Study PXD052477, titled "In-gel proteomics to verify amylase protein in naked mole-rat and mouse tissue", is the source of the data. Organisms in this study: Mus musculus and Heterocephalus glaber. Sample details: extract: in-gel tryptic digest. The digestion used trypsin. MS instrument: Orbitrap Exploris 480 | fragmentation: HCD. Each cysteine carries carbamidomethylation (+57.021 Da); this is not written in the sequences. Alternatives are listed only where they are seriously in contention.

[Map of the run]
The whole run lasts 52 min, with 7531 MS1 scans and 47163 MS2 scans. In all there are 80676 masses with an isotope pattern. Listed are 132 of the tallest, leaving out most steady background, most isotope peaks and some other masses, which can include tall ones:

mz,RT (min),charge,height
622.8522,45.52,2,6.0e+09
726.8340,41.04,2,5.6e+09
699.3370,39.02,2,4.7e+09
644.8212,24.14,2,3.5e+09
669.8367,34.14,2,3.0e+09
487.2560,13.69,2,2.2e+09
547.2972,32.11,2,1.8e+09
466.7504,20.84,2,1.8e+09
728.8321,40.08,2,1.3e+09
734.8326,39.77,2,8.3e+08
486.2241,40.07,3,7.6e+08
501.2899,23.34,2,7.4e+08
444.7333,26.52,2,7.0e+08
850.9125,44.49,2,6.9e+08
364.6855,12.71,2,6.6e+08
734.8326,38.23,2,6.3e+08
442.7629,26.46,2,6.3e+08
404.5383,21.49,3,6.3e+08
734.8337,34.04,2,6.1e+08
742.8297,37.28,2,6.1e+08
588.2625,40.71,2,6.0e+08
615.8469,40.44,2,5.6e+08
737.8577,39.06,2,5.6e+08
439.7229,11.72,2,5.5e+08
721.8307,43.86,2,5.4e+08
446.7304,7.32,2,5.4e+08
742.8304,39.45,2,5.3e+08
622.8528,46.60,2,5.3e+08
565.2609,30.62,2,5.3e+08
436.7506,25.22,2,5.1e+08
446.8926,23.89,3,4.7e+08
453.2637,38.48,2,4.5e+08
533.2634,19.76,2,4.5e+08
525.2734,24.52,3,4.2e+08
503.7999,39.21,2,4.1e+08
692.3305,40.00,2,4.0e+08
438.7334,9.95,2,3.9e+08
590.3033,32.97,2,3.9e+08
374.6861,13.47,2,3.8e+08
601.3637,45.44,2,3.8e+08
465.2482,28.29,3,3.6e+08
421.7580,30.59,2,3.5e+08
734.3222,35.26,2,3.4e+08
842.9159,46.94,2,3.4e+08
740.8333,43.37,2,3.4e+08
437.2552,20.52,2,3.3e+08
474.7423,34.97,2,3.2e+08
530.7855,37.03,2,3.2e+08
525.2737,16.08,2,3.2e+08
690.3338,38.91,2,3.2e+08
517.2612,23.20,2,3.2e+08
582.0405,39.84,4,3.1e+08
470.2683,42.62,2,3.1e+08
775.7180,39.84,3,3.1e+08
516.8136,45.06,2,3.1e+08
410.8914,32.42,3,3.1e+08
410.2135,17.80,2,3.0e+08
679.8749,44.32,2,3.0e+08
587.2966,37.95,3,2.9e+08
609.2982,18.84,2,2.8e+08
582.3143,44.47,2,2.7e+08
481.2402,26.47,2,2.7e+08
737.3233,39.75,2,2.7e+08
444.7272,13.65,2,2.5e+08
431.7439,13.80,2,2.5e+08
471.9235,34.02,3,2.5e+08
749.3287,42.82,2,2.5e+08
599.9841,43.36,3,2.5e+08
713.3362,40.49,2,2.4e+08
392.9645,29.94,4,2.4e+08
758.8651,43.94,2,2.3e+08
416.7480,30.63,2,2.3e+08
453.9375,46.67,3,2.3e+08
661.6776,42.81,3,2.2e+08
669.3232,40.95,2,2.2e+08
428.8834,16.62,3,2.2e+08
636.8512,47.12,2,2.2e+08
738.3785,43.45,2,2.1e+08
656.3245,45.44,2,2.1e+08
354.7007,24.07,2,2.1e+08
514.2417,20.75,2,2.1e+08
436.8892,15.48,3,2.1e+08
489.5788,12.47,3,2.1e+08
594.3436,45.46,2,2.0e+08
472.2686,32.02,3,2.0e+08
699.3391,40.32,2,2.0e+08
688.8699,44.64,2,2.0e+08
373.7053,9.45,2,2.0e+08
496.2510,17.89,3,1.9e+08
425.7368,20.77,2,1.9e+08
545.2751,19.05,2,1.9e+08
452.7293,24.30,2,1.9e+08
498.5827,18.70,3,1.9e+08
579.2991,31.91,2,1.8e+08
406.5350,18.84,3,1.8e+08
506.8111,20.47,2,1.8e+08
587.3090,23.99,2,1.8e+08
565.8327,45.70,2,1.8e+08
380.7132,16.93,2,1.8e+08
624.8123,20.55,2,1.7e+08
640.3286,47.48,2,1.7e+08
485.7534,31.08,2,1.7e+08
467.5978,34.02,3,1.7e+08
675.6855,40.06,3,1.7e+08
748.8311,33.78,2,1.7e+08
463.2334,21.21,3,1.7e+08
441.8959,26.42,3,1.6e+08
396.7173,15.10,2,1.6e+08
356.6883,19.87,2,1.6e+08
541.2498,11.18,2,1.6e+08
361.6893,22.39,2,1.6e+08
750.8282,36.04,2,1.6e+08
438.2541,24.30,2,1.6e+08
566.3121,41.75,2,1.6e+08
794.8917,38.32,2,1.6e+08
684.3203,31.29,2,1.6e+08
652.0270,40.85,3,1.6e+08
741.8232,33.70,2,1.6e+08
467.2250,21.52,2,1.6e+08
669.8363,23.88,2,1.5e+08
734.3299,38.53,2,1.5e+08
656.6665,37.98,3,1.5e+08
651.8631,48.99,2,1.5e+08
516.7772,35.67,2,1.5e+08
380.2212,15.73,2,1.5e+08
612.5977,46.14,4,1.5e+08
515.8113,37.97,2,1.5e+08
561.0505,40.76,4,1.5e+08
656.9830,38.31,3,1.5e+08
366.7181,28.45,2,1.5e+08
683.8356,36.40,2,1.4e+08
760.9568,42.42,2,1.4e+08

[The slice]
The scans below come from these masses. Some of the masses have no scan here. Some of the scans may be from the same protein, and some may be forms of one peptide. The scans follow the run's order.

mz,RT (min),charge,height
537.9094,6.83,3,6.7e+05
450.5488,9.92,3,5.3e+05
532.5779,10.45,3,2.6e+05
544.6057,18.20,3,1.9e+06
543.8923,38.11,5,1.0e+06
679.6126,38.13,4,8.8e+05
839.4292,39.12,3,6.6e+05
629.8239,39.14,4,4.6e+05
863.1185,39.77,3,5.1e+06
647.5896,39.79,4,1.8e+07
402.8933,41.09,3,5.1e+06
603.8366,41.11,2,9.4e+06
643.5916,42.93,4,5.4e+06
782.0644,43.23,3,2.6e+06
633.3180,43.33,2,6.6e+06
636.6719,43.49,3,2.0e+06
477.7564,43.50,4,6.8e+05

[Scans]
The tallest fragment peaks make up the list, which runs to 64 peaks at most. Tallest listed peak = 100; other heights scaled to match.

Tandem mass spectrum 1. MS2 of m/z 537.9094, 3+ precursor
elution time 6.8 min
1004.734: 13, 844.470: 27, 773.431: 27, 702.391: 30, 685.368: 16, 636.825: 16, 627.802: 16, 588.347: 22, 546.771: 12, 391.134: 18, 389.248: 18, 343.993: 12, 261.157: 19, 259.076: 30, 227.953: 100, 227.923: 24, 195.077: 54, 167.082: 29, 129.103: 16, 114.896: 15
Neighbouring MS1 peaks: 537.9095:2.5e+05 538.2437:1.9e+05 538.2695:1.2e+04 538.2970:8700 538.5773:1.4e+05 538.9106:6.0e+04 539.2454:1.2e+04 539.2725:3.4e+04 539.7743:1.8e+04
Peak identities:
y1-H2O: 129.103
b2-H2O: 259.076
y2: 261.157
y3: 389.248
y10²⁺: 546.771
y5: 588.347
y6-NH3: 685.368
y6: 702.391
y7: 773.431
y8: 844.470
Top hit: EM[Oxidation]DQTM[Oxidation]AANAQKNK - very high
From: UMP-CMP kinase (Cmpk1, A0AAX6QA06, Heterocephalus glaber)

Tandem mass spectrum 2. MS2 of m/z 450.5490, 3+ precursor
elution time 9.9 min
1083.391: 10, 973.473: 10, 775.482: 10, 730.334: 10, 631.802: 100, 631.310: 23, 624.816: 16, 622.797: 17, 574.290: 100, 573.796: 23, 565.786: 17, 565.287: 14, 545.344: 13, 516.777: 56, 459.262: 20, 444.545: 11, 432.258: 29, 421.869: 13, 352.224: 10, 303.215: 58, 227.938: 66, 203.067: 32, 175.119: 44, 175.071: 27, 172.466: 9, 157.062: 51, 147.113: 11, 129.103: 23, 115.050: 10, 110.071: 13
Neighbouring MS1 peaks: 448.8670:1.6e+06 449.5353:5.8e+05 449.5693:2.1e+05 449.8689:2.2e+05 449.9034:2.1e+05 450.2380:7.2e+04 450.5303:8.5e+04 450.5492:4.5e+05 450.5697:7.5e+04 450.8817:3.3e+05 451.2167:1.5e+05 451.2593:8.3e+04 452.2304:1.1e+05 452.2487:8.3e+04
Peak identities:
a2: 175.071
y1: 175.119
b2: 203.067
y2: 303.215
y3: 432.258
precursor-H2O³⁺: 444.545
y7²⁺: 459.262
y8²⁺: 516.777
y4: 545.344
y9-H2O²⁺: 565.287
y9-H2O²⁺ M+1: 565.786
y9²⁺: 574.290
y10-H2O²⁺: 622.797
y10²⁺: 631.802
Top hit: SDDN[Deamidated]RESLEKR - very high
From: UMP-CMP kinase (Cmpk1, A0AAX6QA06, Heterocephalus glaber)

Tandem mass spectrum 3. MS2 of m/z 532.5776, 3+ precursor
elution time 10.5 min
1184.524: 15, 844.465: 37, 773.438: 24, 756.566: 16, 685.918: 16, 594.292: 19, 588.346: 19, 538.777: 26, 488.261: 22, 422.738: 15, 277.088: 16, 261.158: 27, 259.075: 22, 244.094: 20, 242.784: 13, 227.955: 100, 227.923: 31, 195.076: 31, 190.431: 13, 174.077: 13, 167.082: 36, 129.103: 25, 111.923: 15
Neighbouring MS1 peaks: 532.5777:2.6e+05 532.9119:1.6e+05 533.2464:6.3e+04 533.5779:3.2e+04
Compared with scan 1, this peptide measures about 16.00 Da lighter. Recurring here: scan 1's y2, y5, y7 and y8. Moved by the same mass, divided by the ion's charge: that scan's y10²⁺ to 538.777.
Peak identities:
y1-H2O: 129.103
b2-H2O: 259.075
y2: 261.158
b2: 277.088
y8²⁺: 422.738
y9²⁺: 488.261
y10²⁺: 538.777
y5: 588.346
y11-NH3²⁺: 594.292
y7: 773.438
y8: 844.465
Top hit: EM[Oxidation]DQTMAANAQKNK - very high
From: UMP-CMP kinase (Cmpk1, A0AAX6QA06, Heterocephalus glaber)

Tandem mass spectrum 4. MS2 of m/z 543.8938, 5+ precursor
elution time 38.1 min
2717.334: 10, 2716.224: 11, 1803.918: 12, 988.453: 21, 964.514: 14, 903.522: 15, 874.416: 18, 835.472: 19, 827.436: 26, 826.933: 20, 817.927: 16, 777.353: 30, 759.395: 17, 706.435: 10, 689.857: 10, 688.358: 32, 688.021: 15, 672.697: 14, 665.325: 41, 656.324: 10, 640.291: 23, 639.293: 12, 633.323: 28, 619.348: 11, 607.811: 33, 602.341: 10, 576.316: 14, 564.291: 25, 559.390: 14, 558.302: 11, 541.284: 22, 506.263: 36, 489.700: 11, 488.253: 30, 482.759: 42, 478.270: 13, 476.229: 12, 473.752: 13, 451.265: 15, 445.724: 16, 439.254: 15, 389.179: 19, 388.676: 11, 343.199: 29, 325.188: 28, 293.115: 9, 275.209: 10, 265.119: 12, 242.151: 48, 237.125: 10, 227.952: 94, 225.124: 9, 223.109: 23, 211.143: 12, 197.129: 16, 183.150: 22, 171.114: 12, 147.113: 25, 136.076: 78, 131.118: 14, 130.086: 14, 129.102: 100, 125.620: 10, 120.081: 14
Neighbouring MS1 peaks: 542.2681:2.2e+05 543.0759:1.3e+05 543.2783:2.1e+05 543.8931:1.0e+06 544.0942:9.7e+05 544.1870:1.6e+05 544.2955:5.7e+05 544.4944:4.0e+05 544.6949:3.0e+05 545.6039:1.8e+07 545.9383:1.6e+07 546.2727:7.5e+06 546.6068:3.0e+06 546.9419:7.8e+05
Peak identities:
y1-H2O: 129.102
y1-NH3: 130.086
immonium Y: 136.076
y1: 147.113
int PI-CO: 183.150
int PI: 211.143
b2-NH3: 225.124
int TY-CO: 237.125
b2: 242.151
int TY: 265.119
y2: 275.209
int YE: 293.115
b3-H2O: 325.188
b3: 343.199
int PIID: 439.254
y8-H2O²⁺: 473.752
a4: 478.270
y8²⁺: 482.759
b4-H2O: 488.253
b4: 506.263
y5: 559.390
y9²⁺: 564.291
y10²⁺: 607.811
b5: 619.348
y11-CH4SO²⁺: 633.323
y11-H2O²⁺: 656.324
y11²⁺: 665.325
y6: 706.435
y14-H2O²⁺: 817.927
y14²⁺: 826.933
y14²⁺ M+1: 827.436
y7: 835.472
y8: 964.514
Top hit: IQTYLQSTKPIIDSYEEM[Oxidation]GKVKK - very high
From: UMP-CMP kinase (Cmpk1, A0AAX6QA06, Heterocephalus glaber)

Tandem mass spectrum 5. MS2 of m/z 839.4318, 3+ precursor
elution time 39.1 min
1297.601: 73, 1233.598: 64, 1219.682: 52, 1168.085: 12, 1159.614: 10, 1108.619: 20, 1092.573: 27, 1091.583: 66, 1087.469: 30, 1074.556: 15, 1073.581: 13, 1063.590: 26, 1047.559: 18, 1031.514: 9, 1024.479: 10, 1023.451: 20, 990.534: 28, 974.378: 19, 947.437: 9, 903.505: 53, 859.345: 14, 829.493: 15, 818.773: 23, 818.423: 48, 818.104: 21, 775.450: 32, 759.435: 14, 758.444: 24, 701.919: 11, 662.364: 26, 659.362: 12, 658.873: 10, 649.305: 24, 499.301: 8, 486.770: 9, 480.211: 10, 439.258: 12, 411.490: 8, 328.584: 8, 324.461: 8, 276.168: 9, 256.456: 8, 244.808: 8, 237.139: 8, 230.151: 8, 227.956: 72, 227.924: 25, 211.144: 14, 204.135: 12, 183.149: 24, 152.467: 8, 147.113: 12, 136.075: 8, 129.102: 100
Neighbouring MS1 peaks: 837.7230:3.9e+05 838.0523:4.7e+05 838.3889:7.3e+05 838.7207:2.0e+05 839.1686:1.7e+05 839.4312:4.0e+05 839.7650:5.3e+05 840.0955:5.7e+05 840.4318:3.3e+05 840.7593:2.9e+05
Peak identities:
y1-H2O: 129.102
immonium Y: 136.075
y1: 147.113
int PI-CO: 183.149
y2: 204.135
int PI: 211.144
int TK: 230.151
int PIID: 439.258
y4: 480.211
b8-H2O²⁺: 486.770
b4: 499.301
y11²⁺: 649.305
b11²⁺: 658.873
b5: 662.364
b6: 775.450
y7: 859.345
b7: 903.505
y8: 974.378
b8: 990.534
a9: 1063.590
b9-H2O: 1073.581
b9-NH3: 1074.556
y9: 1087.469
b9: 1091.583
b10: 1219.682
y11-CH4SO: 1233.598
y11: 1297.601
Top hit: RIQTYLQSTKPIIDSYEEM[Oxidation]GK - very high
From: UMP-CMP kinase (Cmpk1, A0AAX6QA06, Heterocephalus glaber)

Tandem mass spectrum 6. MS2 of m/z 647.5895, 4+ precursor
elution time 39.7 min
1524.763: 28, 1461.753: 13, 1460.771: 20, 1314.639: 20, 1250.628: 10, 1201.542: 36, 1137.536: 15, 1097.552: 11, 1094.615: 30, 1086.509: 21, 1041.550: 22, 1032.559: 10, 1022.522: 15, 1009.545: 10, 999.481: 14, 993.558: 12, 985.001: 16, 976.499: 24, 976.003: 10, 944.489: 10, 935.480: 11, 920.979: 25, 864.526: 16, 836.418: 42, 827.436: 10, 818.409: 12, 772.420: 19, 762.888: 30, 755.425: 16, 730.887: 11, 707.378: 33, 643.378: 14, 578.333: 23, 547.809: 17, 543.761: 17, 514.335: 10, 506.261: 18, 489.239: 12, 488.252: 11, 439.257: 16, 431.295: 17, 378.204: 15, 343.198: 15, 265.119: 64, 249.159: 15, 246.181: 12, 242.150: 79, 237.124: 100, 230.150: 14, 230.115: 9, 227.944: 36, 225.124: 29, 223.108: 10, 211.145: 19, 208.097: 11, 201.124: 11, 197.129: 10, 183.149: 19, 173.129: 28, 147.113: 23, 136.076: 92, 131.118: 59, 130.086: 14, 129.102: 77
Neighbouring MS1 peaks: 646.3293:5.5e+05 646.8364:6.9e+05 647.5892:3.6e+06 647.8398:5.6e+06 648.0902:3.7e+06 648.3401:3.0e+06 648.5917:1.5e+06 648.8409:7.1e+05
Compared with scan 4, this peptide measures about 128.10 Da lighter. Shared peaks include scan 4's b2, b3, b4 and y1. Moved by the same mass, divided by the ion's charge: scan 4's y5 to 431.295 (y4 here), y6 to 578.333 (y5 here), y7 to 707.378 (y6 here), y8 to 836.418 (y7 here), y10²⁺ to 543.761 (y9²⁺ here).
Peak identities:
y1-H2O: 129.102
y1-NH3: 130.086
immonium Y: 136.076
y1: 147.113
int PI-CO: 183.149
int PI: 211.145
b2-NH3: 225.124
int QT: 230.115
int TK: 230.150
int TY-CO: 237.124
b2: 242.150
y2: 246.181
int TY: 265.119
b3: 343.198
int TYL: 378.204
y4: 431.295
int PIID: 439.257
b4-H2O: 488.252
b4-NH3: 489.239
b4: 506.261
y5-CH4SO: 514.335
y9²⁺: 543.761
y5: 578.333
y6-CH4SO: 643.378
y6: 707.378
y13-CH4SO²⁺: 730.887
y13²⁺: 762.888
y7-CH4SO: 772.420
y7-H2O: 818.409
y7: 836.418
y16²⁺: 920.979
b8: 935.480
y17-H2O²⁺: 976.003
y17-NH3²⁺: 976.499
y17²⁺: 985.001
y8: 999.481
y18-CH4SO²⁺: 1009.545
y9-CH4SO: 1022.522
y18²⁺: 1041.550
y9: 1086.509
y10-CH4SO: 1137.536
y10: 1201.542
y11-CH4SO: 1250.628
y11: 1314.639
y13-CH4SO: 1460.771
y13: 1524.763
Top hit: IQTYLQSTKPIIDSYEEM[Oxidation]GKVK - very high
From: UMP-CMP kinase (Cmpk1, A0AAX6QA06, Heterocephalus glaber)

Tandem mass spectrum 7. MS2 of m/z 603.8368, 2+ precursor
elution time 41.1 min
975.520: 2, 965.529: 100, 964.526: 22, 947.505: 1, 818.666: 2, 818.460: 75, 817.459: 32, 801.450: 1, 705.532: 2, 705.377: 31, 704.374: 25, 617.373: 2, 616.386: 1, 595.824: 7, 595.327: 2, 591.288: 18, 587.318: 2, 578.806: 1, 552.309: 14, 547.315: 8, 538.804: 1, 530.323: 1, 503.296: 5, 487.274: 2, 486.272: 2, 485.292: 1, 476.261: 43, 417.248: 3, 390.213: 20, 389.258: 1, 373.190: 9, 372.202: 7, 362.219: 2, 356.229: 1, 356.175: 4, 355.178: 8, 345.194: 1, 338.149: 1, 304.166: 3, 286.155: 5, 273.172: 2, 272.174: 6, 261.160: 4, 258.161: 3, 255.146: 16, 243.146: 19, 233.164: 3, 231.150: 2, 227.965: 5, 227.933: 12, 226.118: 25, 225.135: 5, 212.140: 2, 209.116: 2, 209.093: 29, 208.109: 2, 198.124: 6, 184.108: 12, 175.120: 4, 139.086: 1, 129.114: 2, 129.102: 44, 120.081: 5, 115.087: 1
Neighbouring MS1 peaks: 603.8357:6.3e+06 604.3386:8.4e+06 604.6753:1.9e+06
Peak identities:
immonium F: 120.081
immonium R: 129.114
y1: 175.120
b2-H2O: 225.135
b2-NH3: 226.118
b2: 243.146
y2-NH3: 255.146
y2: 272.174
a3: 362.219
b3-H2O: 372.202
b3-NH3: 373.190
int KFL: 389.258
b3: 390.213
y4: 476.261
b4-H2O: 485.292
b4-NH3: 486.272
b4: 503.296
y5: 591.288
precursor-NH3²⁺: 595.327
b5: 616.386
y6: 704.374
y7: 817.459
y8-NH3: 947.505
y8: 964.526
Top hit: NKFLIDGFPR - very high
From: UMP-CMP kinase (Cmpk1, A0AAX6QA06, Heterocephalus glaber)

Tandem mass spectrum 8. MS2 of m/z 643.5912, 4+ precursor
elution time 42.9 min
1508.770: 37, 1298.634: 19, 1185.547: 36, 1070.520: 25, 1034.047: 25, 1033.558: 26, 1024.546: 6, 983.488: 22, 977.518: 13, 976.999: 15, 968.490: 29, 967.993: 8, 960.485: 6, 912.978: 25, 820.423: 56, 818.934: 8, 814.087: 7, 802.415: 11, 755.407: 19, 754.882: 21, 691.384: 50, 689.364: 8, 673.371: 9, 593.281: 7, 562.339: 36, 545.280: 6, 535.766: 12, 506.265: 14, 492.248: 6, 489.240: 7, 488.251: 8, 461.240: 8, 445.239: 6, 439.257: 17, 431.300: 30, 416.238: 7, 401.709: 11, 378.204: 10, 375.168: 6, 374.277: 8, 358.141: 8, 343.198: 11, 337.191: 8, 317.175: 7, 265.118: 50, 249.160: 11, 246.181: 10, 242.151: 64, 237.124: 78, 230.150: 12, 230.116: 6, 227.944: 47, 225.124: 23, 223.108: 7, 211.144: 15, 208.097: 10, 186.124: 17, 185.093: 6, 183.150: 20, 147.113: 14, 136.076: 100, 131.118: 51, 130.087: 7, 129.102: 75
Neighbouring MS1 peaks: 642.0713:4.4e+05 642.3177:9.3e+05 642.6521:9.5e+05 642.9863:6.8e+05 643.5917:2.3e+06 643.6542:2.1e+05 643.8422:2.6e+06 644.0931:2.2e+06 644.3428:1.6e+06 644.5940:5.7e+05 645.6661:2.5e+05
Relative to scan 6, this peptide measures about 15.99 Da lighter. Recurring here: that scan's b2, b3, b4, y1, y2 and y4. Shifted by that mass: scan 6's y5 to 562.339, y6 to 691.384, y7 to 820.423, y8 to 983.488, y9 to 1070.520.
Peak identities:
y1-H2O: 129.102
y1-NH3: 130.087
immonium Y: 136.076
y1: 147.113
int PI-CO: 183.150
int GK: 186.124
int PI: 211.144
b2-NH3: 225.124
int QT: 230.116
int TK: 230.150
int TY-CO: 237.124
b2: 242.151
y2: 246.181
int TY: 265.118
y6-H2O²⁺: 337.191
b3: 343.198
y3: 374.277
int TYL: 378.204
y7-H2O²⁺: 401.709
y4: 431.300
int PIID: 439.257
int QSTK: 445.239
b4-H2O: 488.251
b4-NH3: 489.240
y8²⁺: 492.248
b4: 506.265
y9²⁺: 535.766
y5: 562.339
y10²⁺: 593.281
y6-H2O: 673.371
y18³⁺: 689.364
y6: 691.384
y13²⁺: 754.882
y7-H2O: 802.415
y14²⁺: 818.934
y7: 820.423
y16²⁺: 912.978
y17-H2O²⁺: 967.993
y17-NH3²⁺: 968.490
y17²⁺: 976.999
y8: 983.488
y18-H2O²⁺: 1024.546
y18²⁺: 1033.558
y9: 1070.520
y10: 1185.547
y11: 1298.634
y13: 1508.770
Top hit: IQTYLQSTKPIIDSYEEMGKVK - very high
From: UMP-CMP kinase (Cmpk1, A0AAX6QA06, Heterocephalus glaber)

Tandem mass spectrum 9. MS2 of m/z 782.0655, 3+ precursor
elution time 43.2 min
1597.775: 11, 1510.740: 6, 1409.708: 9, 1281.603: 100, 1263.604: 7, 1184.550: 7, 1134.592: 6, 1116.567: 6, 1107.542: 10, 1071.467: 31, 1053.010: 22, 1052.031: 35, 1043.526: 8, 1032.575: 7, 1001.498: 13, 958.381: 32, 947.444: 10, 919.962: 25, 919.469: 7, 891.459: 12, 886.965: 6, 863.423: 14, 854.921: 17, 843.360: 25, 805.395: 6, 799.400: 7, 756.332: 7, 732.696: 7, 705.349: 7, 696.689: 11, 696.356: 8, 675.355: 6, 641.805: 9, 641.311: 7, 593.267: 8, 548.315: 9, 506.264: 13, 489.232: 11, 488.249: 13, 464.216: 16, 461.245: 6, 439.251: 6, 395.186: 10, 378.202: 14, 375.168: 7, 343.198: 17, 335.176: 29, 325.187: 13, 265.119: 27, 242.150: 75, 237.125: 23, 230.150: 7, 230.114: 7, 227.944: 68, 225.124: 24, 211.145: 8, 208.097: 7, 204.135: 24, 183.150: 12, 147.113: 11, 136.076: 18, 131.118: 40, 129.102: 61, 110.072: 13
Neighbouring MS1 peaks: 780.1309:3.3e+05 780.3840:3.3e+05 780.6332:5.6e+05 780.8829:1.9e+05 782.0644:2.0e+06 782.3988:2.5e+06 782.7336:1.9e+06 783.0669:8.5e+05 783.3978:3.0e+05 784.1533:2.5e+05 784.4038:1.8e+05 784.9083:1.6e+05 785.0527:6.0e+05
Compared with scan 8, the neutral mass is about 227.16 Da lighter. Shared peaks include scan 8's b2, b3, b4 and y1. Moved by the same mass: scan 8's y4 to 204.135 (y2 here), y5 to 335.176 (y3 here), y6 to 464.216 (y4 here), y7 to 593.267 (y5 here), y8 to 756.332 (y6 here).
Peak identities:
y1-H2O: 129.102
immonium Y: 136.076
y1: 147.113
int PI-CO: 183.150
y2: 204.135
int PI: 211.145
b2-NH3: 225.124
int QT: 230.114
int TK: 230.150
int TY-CO: 237.125
b2: 242.150
int TY: 265.119
b3-H2O: 325.187
y3: 335.176
b3: 343.198
int TYL: 378.202
y4: 464.216
b4-H2O: 488.249
b4-NH3: 489.232
b4: 506.264
y5: 593.267
y11²⁺: 641.311
y12-H2O²⁺: 696.356
y12²⁺: 705.349
y6: 756.332
y14²⁺: 799.400
y7: 843.360
y15-NH3²⁺: 854.921
y15²⁺: 863.423
y16²⁺: 919.962
y8: 958.381
y17²⁺: 1001.498
y18-NH3²⁺: 1043.526
y18²⁺: 1052.031
y9: 1071.467
y19-NH3²⁺: 1107.542
y10: 1184.550
y11-H2O: 1263.604
y11: 1281.603
y12: 1409.708
y13: 1510.740
y14: 1597.775
Top hit: IQTYLQSTKPIIDSYEEMGK - very high
From: UMP-CMP kinase (Cmpk1, A0AAX6QA06, Heterocephalus glaber)

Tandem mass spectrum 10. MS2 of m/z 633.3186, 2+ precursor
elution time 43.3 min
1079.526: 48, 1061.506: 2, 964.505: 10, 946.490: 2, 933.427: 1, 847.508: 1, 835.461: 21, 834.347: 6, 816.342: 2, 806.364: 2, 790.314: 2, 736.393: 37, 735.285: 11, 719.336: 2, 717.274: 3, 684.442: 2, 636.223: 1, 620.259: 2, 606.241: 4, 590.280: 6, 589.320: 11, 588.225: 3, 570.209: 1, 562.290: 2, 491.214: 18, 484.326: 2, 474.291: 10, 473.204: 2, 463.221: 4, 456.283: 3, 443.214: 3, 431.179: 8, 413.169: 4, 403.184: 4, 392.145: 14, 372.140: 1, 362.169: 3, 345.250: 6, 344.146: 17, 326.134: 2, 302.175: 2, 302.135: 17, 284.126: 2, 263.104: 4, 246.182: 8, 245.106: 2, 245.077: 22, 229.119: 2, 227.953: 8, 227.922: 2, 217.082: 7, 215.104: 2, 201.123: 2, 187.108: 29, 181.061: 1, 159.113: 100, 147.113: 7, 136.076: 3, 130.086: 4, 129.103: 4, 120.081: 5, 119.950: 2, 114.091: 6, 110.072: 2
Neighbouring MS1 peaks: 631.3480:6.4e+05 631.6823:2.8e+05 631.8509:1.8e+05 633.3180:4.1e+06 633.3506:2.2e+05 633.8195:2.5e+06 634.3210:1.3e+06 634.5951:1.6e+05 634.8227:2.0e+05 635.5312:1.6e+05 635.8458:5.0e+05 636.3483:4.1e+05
Peak identities:
immonium F: 120.081
y1-H2O: 129.103
y1-NH3: 130.086
y1: 147.113
a2: 159.113
b2: 187.108
int EV-CO: 201.123
int VD: 215.104
int DE-CO: 217.082
int EV: 229.119
int DE: 245.077
y2: 246.182
int FD: 263.104
b3-H2O: 284.126
b3: 302.135
int VDE-H2O: 326.134
int VDE: 344.146
y3: 345.250
int VFD: 362.169
int FDE: 392.145
a4: 403.184
b4-H2O: 413.169
b4: 431.179
int VDEV: 443.214
y4-H2O: 456.283
y4: 474.291
int DEVF: 491.214
y5: 589.320
y6: 736.393
y7: 835.461
y8-H2O: 946.490
y8: 964.505
y9: 1079.526
Top hit: SVDEVFDEVVK - very high
From: UMP-CMP kinase (Cmpk1, A0AAX6QA06, Heterocephalus glaber)

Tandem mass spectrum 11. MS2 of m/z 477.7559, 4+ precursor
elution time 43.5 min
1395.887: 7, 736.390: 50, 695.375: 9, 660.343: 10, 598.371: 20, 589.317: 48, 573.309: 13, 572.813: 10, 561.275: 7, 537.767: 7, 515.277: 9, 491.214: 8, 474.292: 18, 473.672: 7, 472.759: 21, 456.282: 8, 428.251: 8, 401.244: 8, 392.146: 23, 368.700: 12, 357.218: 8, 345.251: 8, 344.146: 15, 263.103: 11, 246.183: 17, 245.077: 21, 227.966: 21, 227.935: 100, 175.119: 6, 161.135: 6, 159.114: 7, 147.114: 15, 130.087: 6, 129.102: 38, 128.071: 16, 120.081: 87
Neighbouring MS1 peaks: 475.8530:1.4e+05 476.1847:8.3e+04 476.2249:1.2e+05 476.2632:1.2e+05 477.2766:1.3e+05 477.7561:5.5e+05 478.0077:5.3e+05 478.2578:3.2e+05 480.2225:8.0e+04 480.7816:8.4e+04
Relative to scan 10, the neutral mass is about 642.37 Da heavier. Recurring here: that scan's y1, y2, y3, y4, y5 and y6.
Peak identities:
immonium F: 120.081
y1-H2O: 129.102
y1-NH3: 130.087
y1: 147.114
int DE: 245.077
y2: 246.183
int FD: 263.103
int VDE: 344.146
y3: 345.251
b3: 357.218
y6²⁺: 368.700
int FDE: 392.146
b4: 428.251
y4-H2O: 456.282
b9²⁺: 472.759
y4: 474.292
int DEVF: 491.214
b5: 515.277
y5: 589.317
b12²⁺: 660.343
y6: 736.390
Top hit: KIDASKSVDEVFDEVVK - very high
From: UMP-CMP kinase (Cmpk1, A0AAX6QA06, Heterocephalus glaber)

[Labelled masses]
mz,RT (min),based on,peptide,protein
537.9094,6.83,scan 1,EM[Oxidation]DQTM[Oxidation]AANAQKNK,Cmpk1
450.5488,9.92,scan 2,SDDN[Deamidated]RESLEKR,Cmpk1
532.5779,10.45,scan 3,EM[Oxidation]DQTMAANAQKNK,Cmpk1
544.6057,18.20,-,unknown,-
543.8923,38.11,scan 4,IQTYLQSTKPIIDSYEEM[Oxidation]GKVKK,Cmpk1
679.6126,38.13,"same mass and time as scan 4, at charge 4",IQTYLQSTKPIIDSYEEM[Oxidation]GKVKK,Cmpk1
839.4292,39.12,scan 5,RIQTYLQSTKPIIDSYEEM[Oxidation]GK,Cmpk1
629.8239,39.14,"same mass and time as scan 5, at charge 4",RIQTYLQSTKPIIDSYEEM[Oxidation]GK,Cmpk1
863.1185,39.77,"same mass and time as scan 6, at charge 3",IQTYLQSTKPIIDSYEEM[Oxidation]GKVK,Cmpk1
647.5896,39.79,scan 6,IQTYLQSTKPIIDSYEEM[Oxidation]GKVK,Cmpk1
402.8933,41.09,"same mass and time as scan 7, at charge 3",NKFLIDGFPR,Cmpk1
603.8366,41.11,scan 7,NKFLIDGFPR,Cmpk1
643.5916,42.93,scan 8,IQTYLQSTKPIIDSYEEMGKVK,Cmpk1
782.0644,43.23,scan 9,IQTYLQSTKPIIDSYEEMGK,Cmpk1
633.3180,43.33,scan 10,SVDEVFDEVVK,Cmpk1
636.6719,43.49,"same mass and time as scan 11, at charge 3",KIDASKSVDEVFDEVVK,Cmpk1
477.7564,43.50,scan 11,KIDASKSVDEVFDEVVK,Cmpk1

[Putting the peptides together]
- Scans 1, 2, 3, 4, 5, 6, 7, 8, 9, 10 and 11: 9 peptides of UMP-CMP kinase (Cmpk1, A0AAX6QA06, Heterocephalus glaber). These scans cover residues 106-127 and 172-221 of its 227 residues.